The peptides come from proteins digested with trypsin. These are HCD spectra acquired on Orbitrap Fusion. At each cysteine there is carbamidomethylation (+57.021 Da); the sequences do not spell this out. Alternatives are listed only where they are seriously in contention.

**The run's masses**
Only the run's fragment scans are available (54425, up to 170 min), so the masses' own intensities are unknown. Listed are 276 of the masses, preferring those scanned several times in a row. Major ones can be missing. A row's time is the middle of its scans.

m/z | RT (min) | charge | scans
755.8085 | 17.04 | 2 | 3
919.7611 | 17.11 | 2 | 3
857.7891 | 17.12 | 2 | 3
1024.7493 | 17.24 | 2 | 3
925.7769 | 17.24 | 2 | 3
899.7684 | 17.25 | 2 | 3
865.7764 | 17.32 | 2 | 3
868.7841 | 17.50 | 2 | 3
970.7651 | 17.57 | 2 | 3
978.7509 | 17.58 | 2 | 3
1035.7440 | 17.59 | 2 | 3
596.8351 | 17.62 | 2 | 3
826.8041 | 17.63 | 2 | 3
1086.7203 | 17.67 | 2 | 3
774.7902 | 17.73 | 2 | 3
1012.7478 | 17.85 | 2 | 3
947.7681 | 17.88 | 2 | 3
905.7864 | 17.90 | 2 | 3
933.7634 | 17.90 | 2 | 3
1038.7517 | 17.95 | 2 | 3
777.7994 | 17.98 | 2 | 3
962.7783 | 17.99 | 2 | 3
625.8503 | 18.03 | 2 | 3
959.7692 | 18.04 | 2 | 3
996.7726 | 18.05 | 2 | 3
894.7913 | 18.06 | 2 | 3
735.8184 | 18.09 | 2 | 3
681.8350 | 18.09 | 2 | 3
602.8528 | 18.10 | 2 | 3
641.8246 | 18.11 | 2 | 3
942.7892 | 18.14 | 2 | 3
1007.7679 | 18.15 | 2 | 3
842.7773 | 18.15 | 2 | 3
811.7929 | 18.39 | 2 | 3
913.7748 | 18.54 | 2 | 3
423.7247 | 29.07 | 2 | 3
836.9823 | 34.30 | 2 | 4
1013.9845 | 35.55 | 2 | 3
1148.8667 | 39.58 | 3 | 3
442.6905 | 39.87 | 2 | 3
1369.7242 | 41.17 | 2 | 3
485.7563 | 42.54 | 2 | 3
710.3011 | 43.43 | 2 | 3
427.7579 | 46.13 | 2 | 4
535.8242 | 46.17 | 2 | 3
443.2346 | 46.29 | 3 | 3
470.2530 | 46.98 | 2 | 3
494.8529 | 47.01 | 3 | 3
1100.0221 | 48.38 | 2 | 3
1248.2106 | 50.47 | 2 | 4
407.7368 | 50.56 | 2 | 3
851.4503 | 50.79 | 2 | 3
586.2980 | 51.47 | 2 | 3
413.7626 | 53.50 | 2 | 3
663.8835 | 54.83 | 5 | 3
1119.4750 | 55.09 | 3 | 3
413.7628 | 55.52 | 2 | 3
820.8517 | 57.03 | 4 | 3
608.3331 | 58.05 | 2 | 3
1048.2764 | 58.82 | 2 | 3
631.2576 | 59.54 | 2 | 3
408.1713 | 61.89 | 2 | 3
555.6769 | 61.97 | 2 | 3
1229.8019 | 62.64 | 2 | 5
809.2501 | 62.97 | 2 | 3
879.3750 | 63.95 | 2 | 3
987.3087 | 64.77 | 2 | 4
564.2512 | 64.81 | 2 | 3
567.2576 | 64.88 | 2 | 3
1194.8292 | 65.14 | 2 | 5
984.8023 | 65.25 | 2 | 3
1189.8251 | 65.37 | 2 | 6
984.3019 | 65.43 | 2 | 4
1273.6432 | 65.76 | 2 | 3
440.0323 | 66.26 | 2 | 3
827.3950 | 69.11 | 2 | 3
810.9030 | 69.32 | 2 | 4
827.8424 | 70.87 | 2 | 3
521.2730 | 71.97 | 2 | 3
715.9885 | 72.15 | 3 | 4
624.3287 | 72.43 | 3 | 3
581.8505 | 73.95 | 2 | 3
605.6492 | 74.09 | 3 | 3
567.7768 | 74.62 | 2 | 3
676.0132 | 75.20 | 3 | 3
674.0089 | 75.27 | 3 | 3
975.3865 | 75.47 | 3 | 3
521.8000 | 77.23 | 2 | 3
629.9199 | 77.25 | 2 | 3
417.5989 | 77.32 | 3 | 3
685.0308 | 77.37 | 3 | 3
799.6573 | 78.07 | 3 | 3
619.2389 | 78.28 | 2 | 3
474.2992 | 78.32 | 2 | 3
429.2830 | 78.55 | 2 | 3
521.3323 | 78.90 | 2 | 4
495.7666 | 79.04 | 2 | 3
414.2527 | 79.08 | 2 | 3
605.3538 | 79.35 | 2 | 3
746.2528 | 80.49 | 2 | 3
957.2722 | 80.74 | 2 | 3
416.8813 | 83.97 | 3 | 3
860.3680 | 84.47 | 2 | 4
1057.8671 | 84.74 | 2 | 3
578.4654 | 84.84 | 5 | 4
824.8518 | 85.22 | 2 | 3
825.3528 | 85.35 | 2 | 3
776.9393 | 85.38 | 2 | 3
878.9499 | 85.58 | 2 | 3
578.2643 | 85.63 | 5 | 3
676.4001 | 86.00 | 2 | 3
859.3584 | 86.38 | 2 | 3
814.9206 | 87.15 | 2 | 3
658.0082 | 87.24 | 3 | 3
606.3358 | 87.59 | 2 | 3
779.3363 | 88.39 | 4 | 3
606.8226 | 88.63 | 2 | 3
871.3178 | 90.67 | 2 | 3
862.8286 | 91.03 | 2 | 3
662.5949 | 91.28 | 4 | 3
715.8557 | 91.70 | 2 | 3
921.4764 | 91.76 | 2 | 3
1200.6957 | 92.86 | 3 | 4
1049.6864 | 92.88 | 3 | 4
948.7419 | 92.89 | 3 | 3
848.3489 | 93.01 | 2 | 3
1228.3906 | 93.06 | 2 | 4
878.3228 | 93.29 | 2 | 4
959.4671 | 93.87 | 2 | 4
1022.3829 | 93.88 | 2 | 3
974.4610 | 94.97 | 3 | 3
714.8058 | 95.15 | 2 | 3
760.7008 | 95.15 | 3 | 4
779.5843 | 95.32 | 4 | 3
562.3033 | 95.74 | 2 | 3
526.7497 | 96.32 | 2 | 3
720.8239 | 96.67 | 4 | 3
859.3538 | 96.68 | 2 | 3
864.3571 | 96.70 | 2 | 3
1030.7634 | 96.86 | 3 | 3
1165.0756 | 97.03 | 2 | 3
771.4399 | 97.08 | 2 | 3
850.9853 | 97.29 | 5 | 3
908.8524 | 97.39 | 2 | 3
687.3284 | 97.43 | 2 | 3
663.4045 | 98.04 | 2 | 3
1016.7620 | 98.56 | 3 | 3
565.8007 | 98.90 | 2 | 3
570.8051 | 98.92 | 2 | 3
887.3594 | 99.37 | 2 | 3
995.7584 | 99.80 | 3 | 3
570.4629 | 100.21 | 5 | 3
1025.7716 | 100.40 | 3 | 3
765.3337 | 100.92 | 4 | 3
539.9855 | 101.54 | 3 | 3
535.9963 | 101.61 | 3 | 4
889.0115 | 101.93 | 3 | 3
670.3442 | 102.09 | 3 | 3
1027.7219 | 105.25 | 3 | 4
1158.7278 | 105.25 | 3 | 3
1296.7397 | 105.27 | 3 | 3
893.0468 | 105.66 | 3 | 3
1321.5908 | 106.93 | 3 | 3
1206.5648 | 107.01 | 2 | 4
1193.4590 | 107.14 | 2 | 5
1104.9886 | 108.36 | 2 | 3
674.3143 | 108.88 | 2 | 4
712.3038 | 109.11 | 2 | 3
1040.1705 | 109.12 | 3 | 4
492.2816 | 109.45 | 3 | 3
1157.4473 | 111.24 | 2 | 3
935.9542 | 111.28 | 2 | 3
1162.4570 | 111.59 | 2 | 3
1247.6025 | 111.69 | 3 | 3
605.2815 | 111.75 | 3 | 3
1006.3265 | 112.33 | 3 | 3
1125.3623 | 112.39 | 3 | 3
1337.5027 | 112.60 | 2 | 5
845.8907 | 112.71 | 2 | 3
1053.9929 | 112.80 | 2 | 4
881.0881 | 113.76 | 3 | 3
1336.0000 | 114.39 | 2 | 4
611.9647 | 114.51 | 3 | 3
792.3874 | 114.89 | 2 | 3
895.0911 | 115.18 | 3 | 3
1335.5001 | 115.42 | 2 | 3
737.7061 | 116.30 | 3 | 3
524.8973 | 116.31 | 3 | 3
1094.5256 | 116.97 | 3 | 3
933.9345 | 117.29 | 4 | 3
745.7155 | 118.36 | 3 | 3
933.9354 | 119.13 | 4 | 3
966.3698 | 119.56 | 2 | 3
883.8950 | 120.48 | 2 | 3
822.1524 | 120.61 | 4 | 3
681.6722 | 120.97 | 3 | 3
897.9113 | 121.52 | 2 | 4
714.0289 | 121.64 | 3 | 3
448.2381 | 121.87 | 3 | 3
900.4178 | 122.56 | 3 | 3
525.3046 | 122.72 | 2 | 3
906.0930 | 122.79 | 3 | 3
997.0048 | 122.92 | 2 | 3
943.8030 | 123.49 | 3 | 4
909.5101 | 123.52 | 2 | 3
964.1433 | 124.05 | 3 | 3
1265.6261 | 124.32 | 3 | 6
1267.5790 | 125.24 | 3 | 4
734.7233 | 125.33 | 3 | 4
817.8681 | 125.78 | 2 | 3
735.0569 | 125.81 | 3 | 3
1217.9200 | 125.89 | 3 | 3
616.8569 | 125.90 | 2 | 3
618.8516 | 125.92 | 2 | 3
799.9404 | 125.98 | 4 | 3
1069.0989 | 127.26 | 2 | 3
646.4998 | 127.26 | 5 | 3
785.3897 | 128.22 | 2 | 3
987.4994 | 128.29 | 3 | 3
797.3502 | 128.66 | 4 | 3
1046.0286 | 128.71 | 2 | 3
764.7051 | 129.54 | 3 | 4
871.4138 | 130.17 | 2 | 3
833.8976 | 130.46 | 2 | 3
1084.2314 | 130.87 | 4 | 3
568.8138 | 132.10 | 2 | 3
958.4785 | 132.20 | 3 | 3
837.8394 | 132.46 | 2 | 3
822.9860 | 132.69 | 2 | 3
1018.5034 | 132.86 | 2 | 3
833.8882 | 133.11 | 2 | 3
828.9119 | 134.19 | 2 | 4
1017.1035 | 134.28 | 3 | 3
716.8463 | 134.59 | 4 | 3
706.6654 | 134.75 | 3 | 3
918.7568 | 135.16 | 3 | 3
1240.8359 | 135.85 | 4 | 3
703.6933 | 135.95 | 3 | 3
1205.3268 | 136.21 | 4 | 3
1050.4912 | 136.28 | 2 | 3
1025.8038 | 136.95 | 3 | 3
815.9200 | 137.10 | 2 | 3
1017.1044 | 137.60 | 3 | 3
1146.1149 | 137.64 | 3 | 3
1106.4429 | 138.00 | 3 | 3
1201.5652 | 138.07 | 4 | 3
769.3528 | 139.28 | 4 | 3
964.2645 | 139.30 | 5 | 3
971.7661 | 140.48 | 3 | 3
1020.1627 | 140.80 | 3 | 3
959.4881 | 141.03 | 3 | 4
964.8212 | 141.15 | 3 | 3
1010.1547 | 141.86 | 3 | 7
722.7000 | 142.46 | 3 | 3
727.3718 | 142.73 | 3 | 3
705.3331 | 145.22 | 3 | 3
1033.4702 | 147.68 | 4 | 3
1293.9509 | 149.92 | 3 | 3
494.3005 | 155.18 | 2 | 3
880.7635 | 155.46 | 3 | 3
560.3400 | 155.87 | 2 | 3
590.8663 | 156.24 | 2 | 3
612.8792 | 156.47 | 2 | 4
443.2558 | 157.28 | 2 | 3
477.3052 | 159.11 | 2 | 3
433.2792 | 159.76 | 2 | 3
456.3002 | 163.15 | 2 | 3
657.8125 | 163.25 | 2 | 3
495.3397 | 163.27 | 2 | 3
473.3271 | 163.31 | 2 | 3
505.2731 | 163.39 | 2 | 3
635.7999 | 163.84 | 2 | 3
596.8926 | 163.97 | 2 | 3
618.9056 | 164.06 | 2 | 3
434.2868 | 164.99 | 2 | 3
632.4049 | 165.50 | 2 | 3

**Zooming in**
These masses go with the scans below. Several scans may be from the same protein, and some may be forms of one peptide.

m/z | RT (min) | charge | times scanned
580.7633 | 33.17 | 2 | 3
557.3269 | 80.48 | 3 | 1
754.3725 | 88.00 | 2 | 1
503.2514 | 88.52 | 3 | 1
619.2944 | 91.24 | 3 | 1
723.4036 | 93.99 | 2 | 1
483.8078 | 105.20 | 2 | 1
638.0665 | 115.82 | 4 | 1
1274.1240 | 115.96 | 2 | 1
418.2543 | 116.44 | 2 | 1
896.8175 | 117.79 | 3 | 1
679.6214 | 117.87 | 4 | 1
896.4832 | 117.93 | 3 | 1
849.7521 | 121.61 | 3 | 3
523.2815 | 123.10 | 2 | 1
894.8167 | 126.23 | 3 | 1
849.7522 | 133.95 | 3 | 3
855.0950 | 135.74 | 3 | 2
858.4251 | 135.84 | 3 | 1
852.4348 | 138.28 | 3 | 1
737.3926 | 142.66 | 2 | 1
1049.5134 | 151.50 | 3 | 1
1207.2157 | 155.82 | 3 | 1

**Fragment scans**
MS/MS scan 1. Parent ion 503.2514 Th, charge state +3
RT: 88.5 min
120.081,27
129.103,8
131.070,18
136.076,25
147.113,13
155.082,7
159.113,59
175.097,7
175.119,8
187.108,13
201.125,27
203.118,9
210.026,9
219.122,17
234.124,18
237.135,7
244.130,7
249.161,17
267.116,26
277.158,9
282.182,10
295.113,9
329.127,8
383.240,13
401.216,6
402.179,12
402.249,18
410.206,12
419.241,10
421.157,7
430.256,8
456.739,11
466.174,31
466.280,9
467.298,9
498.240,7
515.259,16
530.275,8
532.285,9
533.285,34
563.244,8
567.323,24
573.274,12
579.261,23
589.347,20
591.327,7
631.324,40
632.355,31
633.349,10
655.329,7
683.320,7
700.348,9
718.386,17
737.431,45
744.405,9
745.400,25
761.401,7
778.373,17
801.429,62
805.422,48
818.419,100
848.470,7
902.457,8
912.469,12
Peak identities: 801.429 [y7]; 737.431 [y7-CH4SO]; 631.324 [y5]; 466.174 [b4]; 120.081 [Imm-F]; 267.116 [a2]; 567.323 [y5-CH4SO]; 579.261 [b5]; 515.259 [b5-CH4SO]; 383.240 [y3]; 147.113 [y1]; 402.179 [b4-CH4SO]; 912.469 [y8-NH3]; 456.739 [y8-NH3²⁺]; 744.405 [y6]; 466.280 [y4-CH4SO]; 295.113 [b2]; 530.275 [y4]; 129.103 [y1-H2O]; 401.216 [y7²⁺]
Match: M[Oxidation]FGNLQGLTM[Oxidation]HVK
Conf.: confident

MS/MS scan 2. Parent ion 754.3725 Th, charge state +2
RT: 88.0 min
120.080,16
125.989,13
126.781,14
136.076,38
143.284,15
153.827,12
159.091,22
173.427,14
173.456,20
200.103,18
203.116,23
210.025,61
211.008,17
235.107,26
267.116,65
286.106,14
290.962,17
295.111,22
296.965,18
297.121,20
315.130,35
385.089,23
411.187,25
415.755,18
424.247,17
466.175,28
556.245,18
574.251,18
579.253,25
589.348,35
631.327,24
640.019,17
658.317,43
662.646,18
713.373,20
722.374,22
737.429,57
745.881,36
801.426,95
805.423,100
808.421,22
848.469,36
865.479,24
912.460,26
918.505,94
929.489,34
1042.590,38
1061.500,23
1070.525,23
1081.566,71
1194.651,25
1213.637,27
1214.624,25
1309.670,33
Same neutral mass as scan 1, at another charge. Recurring here: scan 1's b2, b4, b5, y5 and y7.
Peak identities: 801.426 [y7]; 267.116 [a2]; 737.429 [y7-CH4SO]; 1042.590 [y9]; 929.489 [y8]; 466.175 [b4]; 1213.637 [y11]; 912.460 [y8-NH3]; 579.253 [b5]; 631.327 [y5]; 722.374 [precursor-CH4SO²⁺]; 295.111 [b2]; 120.080 [Imm-F]
Match: M[Oxidation]FGNLQGLTM[Oxidation]HVK
Conf.: fairly confident

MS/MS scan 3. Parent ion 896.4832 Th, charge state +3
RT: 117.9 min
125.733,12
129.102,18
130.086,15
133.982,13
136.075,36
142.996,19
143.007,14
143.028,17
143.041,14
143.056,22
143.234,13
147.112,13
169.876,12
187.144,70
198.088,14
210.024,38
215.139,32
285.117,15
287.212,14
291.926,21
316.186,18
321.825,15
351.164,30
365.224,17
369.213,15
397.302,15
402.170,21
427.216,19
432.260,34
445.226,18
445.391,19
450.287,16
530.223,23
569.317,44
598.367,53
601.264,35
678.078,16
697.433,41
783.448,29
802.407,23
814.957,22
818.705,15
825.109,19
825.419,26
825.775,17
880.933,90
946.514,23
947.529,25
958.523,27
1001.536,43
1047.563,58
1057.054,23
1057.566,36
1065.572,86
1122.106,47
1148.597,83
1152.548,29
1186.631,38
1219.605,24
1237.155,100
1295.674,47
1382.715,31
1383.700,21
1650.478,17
Peak identities: 1237.155 [y22²⁺]; 1065.572 [y19²⁺]; 187.144 [a2]; 598.367 [y6]; 1122.106 [y20²⁺]; 1001.536 [y18²⁺]; 697.433 [y7]; 1186.631 [y21²⁺]; 215.139 [b2]; 1057.054 [y19-NH3²⁺]; 427.216 [b4-H2O]; 825.109 [y22³⁺]; 316.186 [b3]; 445.226 [b4]
Match: TLTEIQSTADRQIFEEKVGPLVGR
Conf.: fairly confident

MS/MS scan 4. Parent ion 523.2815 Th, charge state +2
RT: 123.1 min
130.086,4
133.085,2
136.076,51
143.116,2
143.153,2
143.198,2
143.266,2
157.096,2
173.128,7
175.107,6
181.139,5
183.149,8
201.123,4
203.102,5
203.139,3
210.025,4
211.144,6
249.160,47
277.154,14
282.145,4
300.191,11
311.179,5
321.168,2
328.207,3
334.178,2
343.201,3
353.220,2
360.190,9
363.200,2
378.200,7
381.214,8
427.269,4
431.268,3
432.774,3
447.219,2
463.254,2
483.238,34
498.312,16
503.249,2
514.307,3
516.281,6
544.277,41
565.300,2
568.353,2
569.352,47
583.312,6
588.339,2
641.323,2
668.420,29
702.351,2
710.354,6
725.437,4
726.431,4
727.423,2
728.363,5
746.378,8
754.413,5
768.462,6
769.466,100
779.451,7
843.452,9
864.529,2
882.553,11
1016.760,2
Peak identities: 136.076 [Imm-Y]; 300.191 [y3]; 843.452 [y8]; 746.378 [b7]; 175.107 [a2]; 583.312 [b6]; 203.102 [b2]; 728.363 [b7-H2O]; 282.145 [b3-H2O]; 203.139 [y2]; 463.254 [y4]; 565.300 [b6-H2O]
Match: TTPPSVYPLA
Conf.: fairly confident

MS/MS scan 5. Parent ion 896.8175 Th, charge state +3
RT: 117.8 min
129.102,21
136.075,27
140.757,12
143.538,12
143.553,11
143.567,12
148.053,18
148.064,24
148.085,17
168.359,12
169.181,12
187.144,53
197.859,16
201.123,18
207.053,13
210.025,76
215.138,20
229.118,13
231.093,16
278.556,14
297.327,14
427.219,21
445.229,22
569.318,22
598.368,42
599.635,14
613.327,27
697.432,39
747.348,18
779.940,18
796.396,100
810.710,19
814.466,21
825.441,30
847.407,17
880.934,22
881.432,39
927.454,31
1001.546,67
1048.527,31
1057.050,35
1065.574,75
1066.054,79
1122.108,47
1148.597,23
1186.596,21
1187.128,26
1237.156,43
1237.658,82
Peak identities: 1237.658 [y22²⁺ isotope]; 1065.574 [y19²⁺]; 1001.546 [y18²⁺]; 187.144 [a2]; 1122.108 [y20²⁺]; 1237.156 [y22²⁺]; 598.368 [y6]; 697.432 [y7]; 1057.050 [y19-NH3²⁺]; 445.229 [b4]; 427.219 [b4-H2O]; 814.466 [y14²⁺]; 215.138 [b2]
Match: TLTEIQSTADRQIFEEKVGPLVGR at M+1
Conf.: fairly confident

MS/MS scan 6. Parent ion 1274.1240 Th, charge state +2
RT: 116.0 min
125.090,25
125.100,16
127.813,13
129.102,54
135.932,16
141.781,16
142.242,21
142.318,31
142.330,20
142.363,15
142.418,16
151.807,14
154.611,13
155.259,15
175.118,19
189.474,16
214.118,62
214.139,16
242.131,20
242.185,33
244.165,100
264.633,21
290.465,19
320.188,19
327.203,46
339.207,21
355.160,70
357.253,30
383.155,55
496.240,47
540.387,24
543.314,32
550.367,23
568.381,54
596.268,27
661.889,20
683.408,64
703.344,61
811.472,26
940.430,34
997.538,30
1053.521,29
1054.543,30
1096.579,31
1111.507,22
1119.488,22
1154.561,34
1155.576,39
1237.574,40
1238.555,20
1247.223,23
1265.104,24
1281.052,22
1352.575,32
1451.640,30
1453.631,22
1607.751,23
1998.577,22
Peak identities: 244.165 [y2]; 683.408 [b6]; 214.118 [b2]; 703.344 [y6]; 568.381 [b5]; 129.102 [y1-H2O]; 327.203 [b3]; 1237.574 [y11]; 543.314 [y5]; 1352.575 [y12]; 1096.579 [b10]; 357.253 [y3]; 1451.640 [y13]; 997.538 [b9]; 811.472 [b7]; 1265.104 [precursor-H2O²⁺]; 540.387 [a5]; 550.367 [b5-H2O]
Match: VNLKLDQADVVDCSTSVCGELPK
Conf.: confident

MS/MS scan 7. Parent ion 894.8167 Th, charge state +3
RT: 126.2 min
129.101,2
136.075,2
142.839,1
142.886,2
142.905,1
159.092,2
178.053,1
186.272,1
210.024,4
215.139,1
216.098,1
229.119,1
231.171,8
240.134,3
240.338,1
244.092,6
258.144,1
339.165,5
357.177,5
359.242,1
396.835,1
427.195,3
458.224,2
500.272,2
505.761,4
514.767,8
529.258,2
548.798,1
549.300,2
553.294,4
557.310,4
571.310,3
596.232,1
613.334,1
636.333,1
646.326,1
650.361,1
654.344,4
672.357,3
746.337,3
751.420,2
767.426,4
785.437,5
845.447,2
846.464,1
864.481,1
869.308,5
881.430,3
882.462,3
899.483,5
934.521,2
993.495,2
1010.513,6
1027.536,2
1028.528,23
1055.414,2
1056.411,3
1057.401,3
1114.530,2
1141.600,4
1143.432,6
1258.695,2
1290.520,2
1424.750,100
Peak identities: none made
Match: unassigned

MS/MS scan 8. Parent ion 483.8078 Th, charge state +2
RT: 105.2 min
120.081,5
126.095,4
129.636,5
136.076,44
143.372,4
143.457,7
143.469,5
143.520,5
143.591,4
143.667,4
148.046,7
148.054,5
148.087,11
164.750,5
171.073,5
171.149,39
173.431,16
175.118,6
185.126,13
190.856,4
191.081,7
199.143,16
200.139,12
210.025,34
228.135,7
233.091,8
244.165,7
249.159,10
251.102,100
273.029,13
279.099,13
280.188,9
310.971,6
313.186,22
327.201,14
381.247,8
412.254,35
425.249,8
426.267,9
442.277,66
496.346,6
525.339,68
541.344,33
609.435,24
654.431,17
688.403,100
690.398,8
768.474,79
Peak identities: 768.474 [y7]; 525.339 [b5]; 442.277 [y4]; 171.149 [a2]; 541.344 [y5]; 313.186 [b3]; 654.431 [y6]; 199.143 [b2]; 327.201 [int(VNL)]; 426.267 [b4]; 425.249 [y4-NH3]; 175.118 [y1]
Match: VVNLVPLGR
Conf.: confident

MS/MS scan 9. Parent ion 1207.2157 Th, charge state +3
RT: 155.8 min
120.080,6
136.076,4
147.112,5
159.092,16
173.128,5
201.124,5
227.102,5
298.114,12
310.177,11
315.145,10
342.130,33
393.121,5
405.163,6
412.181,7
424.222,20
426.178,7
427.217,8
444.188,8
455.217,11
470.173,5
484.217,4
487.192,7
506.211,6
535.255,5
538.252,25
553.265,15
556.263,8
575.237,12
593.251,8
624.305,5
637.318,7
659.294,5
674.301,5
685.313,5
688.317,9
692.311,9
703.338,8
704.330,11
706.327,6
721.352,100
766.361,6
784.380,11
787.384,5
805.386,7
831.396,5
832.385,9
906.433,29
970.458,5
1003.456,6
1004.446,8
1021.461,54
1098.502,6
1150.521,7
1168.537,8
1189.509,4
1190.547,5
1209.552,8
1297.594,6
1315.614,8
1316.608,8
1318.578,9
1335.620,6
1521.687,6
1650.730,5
Peak identities: 721.352 [y6]; 1021.461 [b9]; 342.130 [int(PED)]; 906.433 [b8]; 424.222 [y3]; 159.092 [Imm-W]; 553.265 [y4]; 704.330 [y6-NH3]; 455.217 [int(PEDI)]; 310.177 [y2]; 315.145 [int(WQ)]; 1318.578 [y11-NH3]; 832.385 [y7-NH3]; 692.311 [b6]; 1316.608 [b11 isotope]; 1315.614 [b11]; 703.338 [y6-H2O]; 444.188 [int(EWQ)]; 556.263 [int(PEDIT)]; 1004.446 [y9-NH3]; 1168.537 [b10]; 1150.521 [b10-H2O]; 487.192 [int(QWN[Deamidated]G)]; 805.386 [b7]; 426.178 [int(EWQ-H2O)]; 412.181 [int(PAEN)]; 1003.456 [b9-H2O]; 506.211 [int(LTCM)]; 1521.687 [y12]; 405.163 [int(CMI)]; 120.080 [Imm-F]; 1335.620 [y11]; 1297.594 [b11-H2O]; 624.305 [y5]; 147.112 [y1]; 831.396 [y7-H2O]; 674.301 [b6-H2O]; 1650.730 [y13]; 227.102 [int(PE)]; 659.294 [y11-H2O²⁺]; 787.384 [b7-H2O]; 201.124 [int(SL)]; 173.128 [int(SL-CO)]; 535.255 [y4-H2O]; 1189.509 [y10-H2O]; 136.076 [Imm-Y]
Match: VSLTCMITDFFPEDITVEWQWN[Deamidated]GQPAENYK
Conf.: confident

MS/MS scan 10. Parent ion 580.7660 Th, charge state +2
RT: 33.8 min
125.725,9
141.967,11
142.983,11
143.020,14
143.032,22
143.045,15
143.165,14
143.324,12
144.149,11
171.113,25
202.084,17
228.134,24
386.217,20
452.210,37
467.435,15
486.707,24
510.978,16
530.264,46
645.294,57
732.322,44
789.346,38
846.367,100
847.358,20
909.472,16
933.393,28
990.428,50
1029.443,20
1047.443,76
Peak identities: 846.367 [y9]; 1047.443 [y12]; 990.428 [y11]; 530.264 [y5]; 789.346 [y8]; 933.393 [y10]; 171.113 [b2]; 486.707 [y11-H2O²⁺]; 228.134 [b3]; 1029.443 [y12-H2O]; 202.084 [int(SN)]
Match: IGGSGSDGSNSGR[Label:13C(6)15N(4)]
Conf.: fairly confident

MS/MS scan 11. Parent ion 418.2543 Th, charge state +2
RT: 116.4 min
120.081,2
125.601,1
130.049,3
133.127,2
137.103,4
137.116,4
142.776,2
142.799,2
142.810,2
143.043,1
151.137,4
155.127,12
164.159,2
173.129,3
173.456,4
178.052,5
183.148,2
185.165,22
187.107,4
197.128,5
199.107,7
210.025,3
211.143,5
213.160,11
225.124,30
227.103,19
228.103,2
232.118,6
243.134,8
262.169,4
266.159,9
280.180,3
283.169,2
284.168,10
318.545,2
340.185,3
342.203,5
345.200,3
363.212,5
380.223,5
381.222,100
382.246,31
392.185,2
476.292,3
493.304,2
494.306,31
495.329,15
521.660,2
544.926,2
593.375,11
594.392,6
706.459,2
Peak identities: 381.222 [y3]; 494.306 [y4]; 225.124 [b2-H2O]; 185.165 [int(LV-CO)]; 213.160 [int(LV)]; 593.375 [y5]; 266.159 [int(HK)]; 243.134 [b2]; 342.203 [b3]; 363.212 [y3-H2O]; 706.459 [y6]
Match: ELVLHKP
Conf.: fairly confident

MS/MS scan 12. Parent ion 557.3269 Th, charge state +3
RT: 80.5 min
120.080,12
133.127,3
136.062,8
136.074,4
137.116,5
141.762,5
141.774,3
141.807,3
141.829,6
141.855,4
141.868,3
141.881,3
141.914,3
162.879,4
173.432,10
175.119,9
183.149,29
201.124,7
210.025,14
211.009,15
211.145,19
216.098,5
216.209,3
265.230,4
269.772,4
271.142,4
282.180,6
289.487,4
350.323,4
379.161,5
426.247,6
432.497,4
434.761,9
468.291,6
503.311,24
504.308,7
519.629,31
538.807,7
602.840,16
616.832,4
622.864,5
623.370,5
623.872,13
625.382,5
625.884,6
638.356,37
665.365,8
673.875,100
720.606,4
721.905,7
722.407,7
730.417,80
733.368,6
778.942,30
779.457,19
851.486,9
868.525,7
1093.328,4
Peak identities: 673.875 [y12²⁺]; 730.417 [y13²⁺]; 638.356 [y11²⁺]; 519.629 [y14³⁺]; 778.942 [y14²⁺]; 183.149 [a2]; 211.145 [b2]; 602.840 [y10²⁺]; 120.080 [Imm-F]; 851.486 [y7-NH3]; 434.761 [y7²⁺]; 175.119 [y1]; 665.365 [y12-NH3²⁺]; 538.807 [y9²⁺]; 721.905 [y13-NH3²⁺]; 722.407 [y13-NH3²⁺ isotope]; 868.525 [y7]; 468.291 [y4]; 282.180 [int(PLA)]; 426.247 [y7-NH3²⁺]; 271.142 [int(AAQ)]
Match: LPLAAQAHPFRPPVR
Conf.: confident

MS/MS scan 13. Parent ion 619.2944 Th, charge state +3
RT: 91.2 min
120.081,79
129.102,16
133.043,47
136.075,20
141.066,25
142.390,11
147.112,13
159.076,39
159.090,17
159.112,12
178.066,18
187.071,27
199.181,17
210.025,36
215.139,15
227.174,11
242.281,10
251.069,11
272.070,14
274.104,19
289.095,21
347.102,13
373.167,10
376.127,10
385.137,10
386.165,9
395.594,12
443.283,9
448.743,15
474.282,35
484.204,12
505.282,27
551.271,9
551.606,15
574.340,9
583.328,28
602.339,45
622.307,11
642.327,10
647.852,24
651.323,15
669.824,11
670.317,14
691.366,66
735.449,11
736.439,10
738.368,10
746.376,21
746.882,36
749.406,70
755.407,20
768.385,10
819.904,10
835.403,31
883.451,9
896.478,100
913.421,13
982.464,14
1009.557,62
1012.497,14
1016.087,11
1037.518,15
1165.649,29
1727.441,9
Peak identities: 896.478 [y7]; 120.081 [Imm-F]; 749.406 [y6]; 691.366 [y12²⁺]; 1009.557 [y8]; 133.043 [Imm-C(cam)]; 602.339 [y5]; 159.076 [a2]; 746.882 [y13-NH3²⁺]; 474.282 [y4]; 835.403 [y14²⁺]; 1165.649 [y10]; 583.328 [y10²⁺]; 505.282 [y8²⁺]; 187.071 [b2]; 647.852 [y11²⁺]; 289.095 [int(CQ)]; 746.376 [y13-H2O²⁺]; 755.407 [y13²⁺]; 274.104 [int(SEG)]; 129.102 [y1-H2O]; 448.743 [y7²⁺]; 147.112 [y1]; 347.102 [b3]; 376.127 [int(CQS)]
Match: GECQSEGVLFFQGNRK
Conf.: confident

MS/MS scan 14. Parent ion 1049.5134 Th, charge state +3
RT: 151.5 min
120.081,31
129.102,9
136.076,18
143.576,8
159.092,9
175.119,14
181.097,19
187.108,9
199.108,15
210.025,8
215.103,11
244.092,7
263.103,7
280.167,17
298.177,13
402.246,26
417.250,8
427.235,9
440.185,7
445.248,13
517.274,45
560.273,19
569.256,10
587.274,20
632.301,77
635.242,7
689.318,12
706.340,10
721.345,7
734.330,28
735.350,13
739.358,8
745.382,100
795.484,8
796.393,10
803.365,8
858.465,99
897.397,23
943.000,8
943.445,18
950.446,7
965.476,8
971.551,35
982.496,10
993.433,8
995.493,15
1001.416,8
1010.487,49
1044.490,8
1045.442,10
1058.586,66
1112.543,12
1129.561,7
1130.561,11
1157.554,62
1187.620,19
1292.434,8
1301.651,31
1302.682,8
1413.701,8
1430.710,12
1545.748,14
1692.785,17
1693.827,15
Peak identities: 745.382 [y6]; 858.465 [y7]; 632.301 [y5]; 1058.586 [y9]; 1157.554 [b9]; 1010.487 [b8]; 517.274 [y4]; 971.551 [y8]; 1301.651 [y11]; 120.081 [Imm-F]; 734.330 [b6]; 402.246 [y3]; 897.397 [b7]; 587.274 [b5]; 560.273 [int(PTVFD)]; 181.097 [int(PT-H2O)]; 1187.620 [y10]; 136.076 [Imm-Y]; 280.167 [int(PTV-H2O)]; 1692.785 [y14]; 995.493 [y17²⁺]; 199.108 [int(PT)]; 1545.748 [y13]; 175.119 [y1]; 298.177 [int(PTV)]; 1430.710 [y12]; 689.318 [int(PTVFDE)]; 215.103 [b2]; 569.256 [b5-H2O]; 706.340 [a6]; 187.108 [a2]; 1413.701 [y12-NH3]; 440.185 [int(EFY)]; 1129.561 [a9]; 263.103 [int(FD)]; 244.092 [int(EN)]
Match: DVDKEFYLFPTVFDENESLLLDDNIR
Conf.: confident

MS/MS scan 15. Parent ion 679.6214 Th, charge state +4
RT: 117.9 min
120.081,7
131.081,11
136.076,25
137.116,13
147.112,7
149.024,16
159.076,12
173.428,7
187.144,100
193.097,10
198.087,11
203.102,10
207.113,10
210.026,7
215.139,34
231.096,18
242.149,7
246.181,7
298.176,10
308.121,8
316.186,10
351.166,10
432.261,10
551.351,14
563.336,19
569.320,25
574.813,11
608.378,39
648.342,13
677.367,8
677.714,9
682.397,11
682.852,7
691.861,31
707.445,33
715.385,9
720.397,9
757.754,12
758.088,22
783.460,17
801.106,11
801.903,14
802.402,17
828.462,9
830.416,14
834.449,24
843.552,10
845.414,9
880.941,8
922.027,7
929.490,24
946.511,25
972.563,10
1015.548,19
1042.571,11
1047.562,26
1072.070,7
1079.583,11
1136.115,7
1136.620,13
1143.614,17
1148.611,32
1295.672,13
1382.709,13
Compared with scan 3, this peptide measures about 28.03 Da heavier. Recurring here: that scan's b2 and b3. Moved by the same mass, divided by the ion's charge: that scan's y18²⁺ to 1015.548, y19²⁺ to 1079.583, y20²⁺ to 1136.115, y22³⁺ to 834.449.
Peak identities: 187.144 [a2]; 608.378 [y6]; 215.139 [b2]; 707.445 [y7]; 834.449 [y22³⁺]; 758.088 [y20³⁺ isotope]; 1015.548 [y18²⁺]; 551.351 [y5]; 1136.620 [y20²⁺ isotope]; 757.754 [y20³⁺]; 1079.583 [y19²⁺]; 298.176 [b3-H2O]; 316.186 [b3]; 843.552 [y8]; 677.367 [y18³⁺]; 1136.115 [y20²⁺]; 242.149 [y2]; 120.081 [Imm-F]
Match: TLTEIQSTADR[Label:13C(6)15N(4)]QIFEEK[Label:13C(6)15N(2)]VGPLVGR[Label:13C(6)15N(4)]
Conf.: fairly confident

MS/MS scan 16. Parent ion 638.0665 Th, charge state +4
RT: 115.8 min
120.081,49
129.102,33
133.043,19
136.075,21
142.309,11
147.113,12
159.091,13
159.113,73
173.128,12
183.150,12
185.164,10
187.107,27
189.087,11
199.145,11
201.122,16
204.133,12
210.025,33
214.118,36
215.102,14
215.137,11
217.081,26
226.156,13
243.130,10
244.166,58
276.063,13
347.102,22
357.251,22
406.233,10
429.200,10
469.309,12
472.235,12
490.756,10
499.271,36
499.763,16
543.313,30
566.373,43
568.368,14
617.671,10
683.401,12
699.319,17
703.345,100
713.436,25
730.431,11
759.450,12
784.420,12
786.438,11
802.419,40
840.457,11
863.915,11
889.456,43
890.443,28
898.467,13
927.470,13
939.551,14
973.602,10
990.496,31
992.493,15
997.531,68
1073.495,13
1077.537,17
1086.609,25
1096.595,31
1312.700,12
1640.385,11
Peak identities: 703.345 [y6]; 997.531 [b9]; 244.166 [y2]; 889.456 [y8]; 802.419 [y7]; 499.271 [b9²⁺]; 214.118 [b2]; 129.102 [y1-H2O]; 990.496 [y9]; 1096.595 [b10]; 543.313 [y5]; 347.102 [int(CGE)]; 357.251 [y3]; 133.043 [Imm-C(cam)]; 1077.537 [y10]; 226.156 [y2-H2O]; 683.401 [b6]; 147.113 [y1]; 429.200 [int(DVVD)]; 406.233 [b7²⁺]; 490.756 [b9-NH3²⁺]
Match: VNLKLDQADVVDCSTSVCGELPK at M+2
Conf.: confident

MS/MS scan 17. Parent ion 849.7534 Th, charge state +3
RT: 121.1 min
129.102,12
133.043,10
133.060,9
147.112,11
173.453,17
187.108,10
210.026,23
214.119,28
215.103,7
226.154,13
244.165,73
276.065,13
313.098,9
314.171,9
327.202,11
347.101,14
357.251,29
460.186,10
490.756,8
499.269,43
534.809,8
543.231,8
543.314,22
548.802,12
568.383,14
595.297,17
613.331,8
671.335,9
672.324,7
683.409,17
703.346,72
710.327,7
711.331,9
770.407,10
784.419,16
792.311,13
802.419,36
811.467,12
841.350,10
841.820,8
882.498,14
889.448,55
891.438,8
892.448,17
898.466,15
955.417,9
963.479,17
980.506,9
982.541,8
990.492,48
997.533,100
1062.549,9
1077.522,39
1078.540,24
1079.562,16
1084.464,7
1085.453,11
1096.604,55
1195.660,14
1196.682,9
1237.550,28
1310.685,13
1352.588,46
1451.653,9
Same neutral mass as scan 6, in a different charge state, but 5 min later. Recurring here: that scan's b10, y2, y3, y5, y6, y11, y12 and y13.
Peak identities: 997.533 [b9]; 244.165 [y2]; 703.346 [y6]; 889.448 [y8]; 1096.604 [b10]; 990.492 [y9]; 1352.588 [y12]; 499.269 [b9²⁺]; 1077.522 [y10]; 802.419 [y7]; 357.251 [y3]; 1237.550 [y11]; 214.119 [b2]; 543.314 [y5]; 683.409 [b6]; 1079.562 [b10-NH3]; 1195.660 [b11]; 882.498 [b8]; 347.101 [int(CGE)]; 568.383 [b5]; 276.065 [int(DC)]; 1310.685 [b12]; 226.154 [y2-H2O]; 129.102 [y1-H2O]; 811.467 [b7]; 548.802 [b10²⁺]; 327.202 [b3]; 147.112 [y1]; 133.043 [Imm-C(cam)]; 187.108 [int(SV)]; 460.186 [int(CGEL)]; 1451.653 [y13]; 314.171 [int(DVV)]; 980.506 [b9-NH3]; 490.756 [b9-NH3²⁺]; 215.103 [int(DV)]
Match: VNLKLDQADVVDCSTSVCGELPK
Conf.: confident

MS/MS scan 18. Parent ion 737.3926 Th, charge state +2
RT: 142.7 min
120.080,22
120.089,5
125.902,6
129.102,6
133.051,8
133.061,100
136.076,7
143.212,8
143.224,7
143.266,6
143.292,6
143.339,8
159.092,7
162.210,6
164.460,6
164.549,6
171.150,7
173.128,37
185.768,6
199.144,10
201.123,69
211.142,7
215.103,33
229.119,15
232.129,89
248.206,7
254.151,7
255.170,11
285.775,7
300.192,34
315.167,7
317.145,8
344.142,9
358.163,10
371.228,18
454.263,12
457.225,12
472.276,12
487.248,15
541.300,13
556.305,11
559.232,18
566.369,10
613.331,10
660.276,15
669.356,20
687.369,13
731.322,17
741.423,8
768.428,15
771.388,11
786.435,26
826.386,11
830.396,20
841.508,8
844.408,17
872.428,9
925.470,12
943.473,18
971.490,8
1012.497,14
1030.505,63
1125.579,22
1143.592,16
Peak identities: 133.061 [y1]; 232.129 [y2]; 201.123 [b2]; 1030.505 [b10]; 173.128 [a2]; 300.192 [b3]; 215.103 [y2-NH3]; 786.435 [b8]; 1125.579 [b11-H2O]; 669.356 [b7-H2O]; 371.228 [b4]; 1143.592 [b11]; 768.428 [b8-H2O]; 229.119 [int(VE)]; 1012.497 [b10-H2O]; 687.369 [b7]; 541.300 [b6-H2O]; 472.276 [b5]; 454.263 [b5-H2O]; 199.144 [int(VV)]; 358.163 [int(EDL)]; 344.142 [int(VED)]; 317.145 [int(TSQ)]; 315.167 [int(SQV)]; 171.150 [int(VV-CO)]
Match: SLVATSQVEDLVVN
Conf.: confident

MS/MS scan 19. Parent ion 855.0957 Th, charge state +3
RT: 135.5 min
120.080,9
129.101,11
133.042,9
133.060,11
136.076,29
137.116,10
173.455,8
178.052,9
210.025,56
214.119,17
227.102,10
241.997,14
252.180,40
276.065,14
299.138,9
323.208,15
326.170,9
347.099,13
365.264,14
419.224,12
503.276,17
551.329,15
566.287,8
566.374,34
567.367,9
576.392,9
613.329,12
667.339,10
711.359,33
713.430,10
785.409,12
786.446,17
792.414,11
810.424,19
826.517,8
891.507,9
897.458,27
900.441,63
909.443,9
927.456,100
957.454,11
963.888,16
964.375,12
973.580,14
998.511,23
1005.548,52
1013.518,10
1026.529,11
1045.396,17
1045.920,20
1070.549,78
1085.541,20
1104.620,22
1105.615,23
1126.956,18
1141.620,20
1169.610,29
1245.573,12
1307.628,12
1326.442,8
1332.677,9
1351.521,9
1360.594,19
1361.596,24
Peak identities: 1005.548 [b9]; 252.180 [y2]; 711.359 [y6]; 897.458 [y8]; 1361.596 [y12 isotope]; 998.511 [y9]; 1105.615 [b10 isotope]; 1104.620 [b10]; 1085.541 [y10]; 1360.594 [y12]; 810.424 [y7]; 503.276 [b9²⁺]; 214.119 [b2]; 551.329 [y5]; 365.264 [y3]; 347.099 [int(CGE)]; 1245.573 [y11]; 792.414 [y7-H2O]; 137.116 [y1-H2O]; 133.042 [Imm-C(cam)]; 576.392 [b5]
Match: VNLK[Label:13C(6)15N(2)]LDQADVVDCSTSVCGELPK[Label:13C(6)15N(2)]
Conf.: confident

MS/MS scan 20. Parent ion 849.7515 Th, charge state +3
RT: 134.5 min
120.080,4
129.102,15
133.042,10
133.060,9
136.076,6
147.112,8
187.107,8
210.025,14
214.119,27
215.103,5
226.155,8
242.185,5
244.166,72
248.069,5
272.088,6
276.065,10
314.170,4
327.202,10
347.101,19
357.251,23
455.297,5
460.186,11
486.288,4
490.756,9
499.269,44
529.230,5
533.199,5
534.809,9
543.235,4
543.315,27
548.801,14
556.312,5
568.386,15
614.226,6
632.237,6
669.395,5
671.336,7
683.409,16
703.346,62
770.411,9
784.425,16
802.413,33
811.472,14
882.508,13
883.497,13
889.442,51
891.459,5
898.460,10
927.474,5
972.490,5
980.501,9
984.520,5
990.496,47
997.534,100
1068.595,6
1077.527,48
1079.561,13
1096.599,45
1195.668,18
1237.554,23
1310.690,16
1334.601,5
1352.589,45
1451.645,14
The same neutral mass as scan 6, at another charge, but 18 min later. Shared peaks include that scan's b10, y2, y3, y5, y6, y11, y12 and y13.
Peak identities: 997.534 [b9]; 244.166 [y2]; 703.346 [y6]; 889.442 [y8]; 1077.527 [y10]; 990.496 [y9]; 1096.599 [b10]; 1352.589 [y12]; 499.269 [b9²⁺]; 802.413 [y7]; 543.315 [y5]; 214.119 [b2]; 357.251 [y3]; 1237.554 [y11]; 347.101 [int(CGE)]; 1195.668 [b11]; 1310.690 [b12]; 683.409 [b6]; 129.102 [y1-H2O]; 568.386 [b5]; 1451.645 [y13]; 811.472 [b7]; 548.801 [b10²⁺]; 882.508 [b8]; 1079.561 [b10-NH3]; 460.186 [int(CGEL)]; 133.042 [Imm-C(cam)]; 327.202 [b3]; 276.065 [int(DC)]; 980.501 [b9-NH3]; 490.756 [b9-NH3²⁺]; 187.107 [int(SV)]; 147.112 [y1]; 226.155 [y2-H2O]; 248.069 [int(CS)]; 972.490 [y9-H2O]; 455.297 [b4]; 215.103 [int(DV)]; 242.185 [int(LK)]; 486.288 [y4]; 314.170 [int(DVV)]
Match: VNLKLDQADVVDCSTSVCGELPK
Conf.: confident

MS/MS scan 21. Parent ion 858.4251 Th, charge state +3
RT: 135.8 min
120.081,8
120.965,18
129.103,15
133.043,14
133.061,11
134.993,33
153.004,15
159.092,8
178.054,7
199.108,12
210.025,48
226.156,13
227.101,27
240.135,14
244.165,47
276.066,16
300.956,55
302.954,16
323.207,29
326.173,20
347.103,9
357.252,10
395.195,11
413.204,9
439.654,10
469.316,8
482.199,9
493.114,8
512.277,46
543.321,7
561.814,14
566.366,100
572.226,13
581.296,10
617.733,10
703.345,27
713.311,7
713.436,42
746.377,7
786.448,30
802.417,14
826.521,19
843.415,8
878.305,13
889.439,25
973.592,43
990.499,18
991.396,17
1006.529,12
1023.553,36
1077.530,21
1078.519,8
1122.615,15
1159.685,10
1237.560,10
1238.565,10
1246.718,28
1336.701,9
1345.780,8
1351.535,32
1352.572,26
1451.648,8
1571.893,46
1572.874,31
Compared with scan 17, the neutral mass is about 26.02 Da heavier. Shared peaks include scan 17's y6, y7, y8, y9, y10, y11, y12 and y13. Shifted by that mass, divided by the ion's charge: scan 17's b2 to 240.135, b9 to 1023.553, b9²⁺ to 512.277, b10 to 1122.615, b10²⁺ to 561.814.
Peak identities: 244.165 [y2]; 512.277 [b9²⁺]; 1023.553 [b9]; 703.345 [y6]; 1352.572 [y12]; 889.439 [y8]; 1077.530 [y10]; 990.499 [y9]; 129.103 [y1-H2O]; 1122.615 [b10]; 802.417 [y7]; 133.043 [Imm-C(cam)]; 561.814 [b10²⁺]; 240.135 [b2]; 226.156 [y2-H2O]; 1006.529 [b9-NH3]; 1238.565 [y11 isotope]; 357.252 [y3]; 1237.560 [y11]; 347.103 [int(CGE)]; 1336.701 [b12]; 1451.648 [y13]; 469.316 [int(NLKL)]; 543.321 [y5]
Match: [Delta:H(2)C(2)]-VNLKLDQADVVDCSTSVCGELPK
Conf.: leaning

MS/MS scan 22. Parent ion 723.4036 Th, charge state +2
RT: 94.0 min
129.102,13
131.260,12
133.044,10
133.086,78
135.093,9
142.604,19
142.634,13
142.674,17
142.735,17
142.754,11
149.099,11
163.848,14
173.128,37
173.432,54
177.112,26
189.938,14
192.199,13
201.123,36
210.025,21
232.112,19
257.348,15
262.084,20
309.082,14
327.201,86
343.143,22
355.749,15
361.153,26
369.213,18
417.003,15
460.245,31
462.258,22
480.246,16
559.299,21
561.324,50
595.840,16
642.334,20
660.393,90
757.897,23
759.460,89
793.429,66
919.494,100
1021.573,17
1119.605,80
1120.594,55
Peak identities: 919.494 [y8]; 660.393 [y6]; 759.460 [y7]; 327.201 [b3]; 1119.605 [y10]; 561.324 [y5]; 460.245 [y8²⁺]; 361.153 [int(VTC)]; 343.143 [int(VTC-H2O)]; 462.258 [y4]; 129.102 [y1-H2O]; 133.044 [Imm-C(cam)]
Match: TPKVTCVVVDISK
Conf.: confident

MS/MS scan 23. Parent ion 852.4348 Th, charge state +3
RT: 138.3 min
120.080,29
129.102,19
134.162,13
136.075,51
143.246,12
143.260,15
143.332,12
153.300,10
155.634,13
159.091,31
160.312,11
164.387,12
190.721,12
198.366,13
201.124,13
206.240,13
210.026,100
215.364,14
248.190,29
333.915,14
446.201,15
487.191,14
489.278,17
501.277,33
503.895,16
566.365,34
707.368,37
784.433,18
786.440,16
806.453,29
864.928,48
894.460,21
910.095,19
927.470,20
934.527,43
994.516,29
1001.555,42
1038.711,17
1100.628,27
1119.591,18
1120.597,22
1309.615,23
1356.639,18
Peak identities: 1001.555 [b9]; 707.368 [y6]; 501.277 [b9²⁺]; 994.516 [y9]; 248.190 [y2]; 1100.628 [b10]
Match: VNLK[Label:2H(4)]LDQADVVDCSTSVCGELPK[Label:2H(4)]
Conf.: fairly confident

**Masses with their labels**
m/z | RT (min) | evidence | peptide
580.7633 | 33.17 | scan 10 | IGGSGSDGSNSGR[Label:13C(6)15N(4)]
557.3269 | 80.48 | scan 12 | LPLAAQAHPFRPPVR
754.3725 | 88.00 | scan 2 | M[Oxidation]FGNLQGLTM[Oxidation]HVK
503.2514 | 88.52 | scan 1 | M[Oxidation]FGNLQGLTM[Oxidation]HVK
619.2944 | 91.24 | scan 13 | GECQSEGVLFFQGNRK
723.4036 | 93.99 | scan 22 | TPKVTCVVVDISK
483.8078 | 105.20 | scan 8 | VVNLVPLGR
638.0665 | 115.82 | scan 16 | VNLKLDQADVVDCSTSVCGELPK at M+2
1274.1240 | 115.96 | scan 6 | VNLKLDQADVVDCSTSVCGELPK
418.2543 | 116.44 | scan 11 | ELVLHKP
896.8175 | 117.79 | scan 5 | TLTEIQSTADRQIFEEKVGPLVGR at M+1
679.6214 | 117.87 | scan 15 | TLTEIQSTADR[Label:13C(6)15N(4)]QIFEEK[Label:13C(6)15N(2)]VGPLVGR[Label:13C(6)15N(4)]
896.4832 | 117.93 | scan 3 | TLTEIQSTADRQIFEEKVGPLVGR
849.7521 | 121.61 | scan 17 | VNLKLDQADVVDCSTSVCGELPK
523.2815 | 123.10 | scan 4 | TTPPSVYPLA
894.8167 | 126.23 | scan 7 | unlabelled
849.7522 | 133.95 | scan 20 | VNLKLDQADVVDCSTSVCGELPK
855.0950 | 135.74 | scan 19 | VNLK[Label:13C(6)15N(2)]LDQADVVDCSTSVCGELPK[Label:13C(6)15N(2)]
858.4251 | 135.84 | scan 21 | [Delta:H(2)C(2)]-VNLKLDQADVVDCSTSVCGELPK (uncertain)
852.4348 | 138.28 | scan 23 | VNLK[Label:2H(4)]LDQADVVDCSTSVCGELPK[Label:2H(4)]
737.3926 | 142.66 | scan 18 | SLVATSQVEDLVVN
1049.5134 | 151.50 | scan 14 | DVDKEFYLFPTVFDENESLLLDDNIR
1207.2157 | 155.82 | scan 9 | VSLTCMITDFFPEDITVEWQWN[Deamidated]GQPAENYK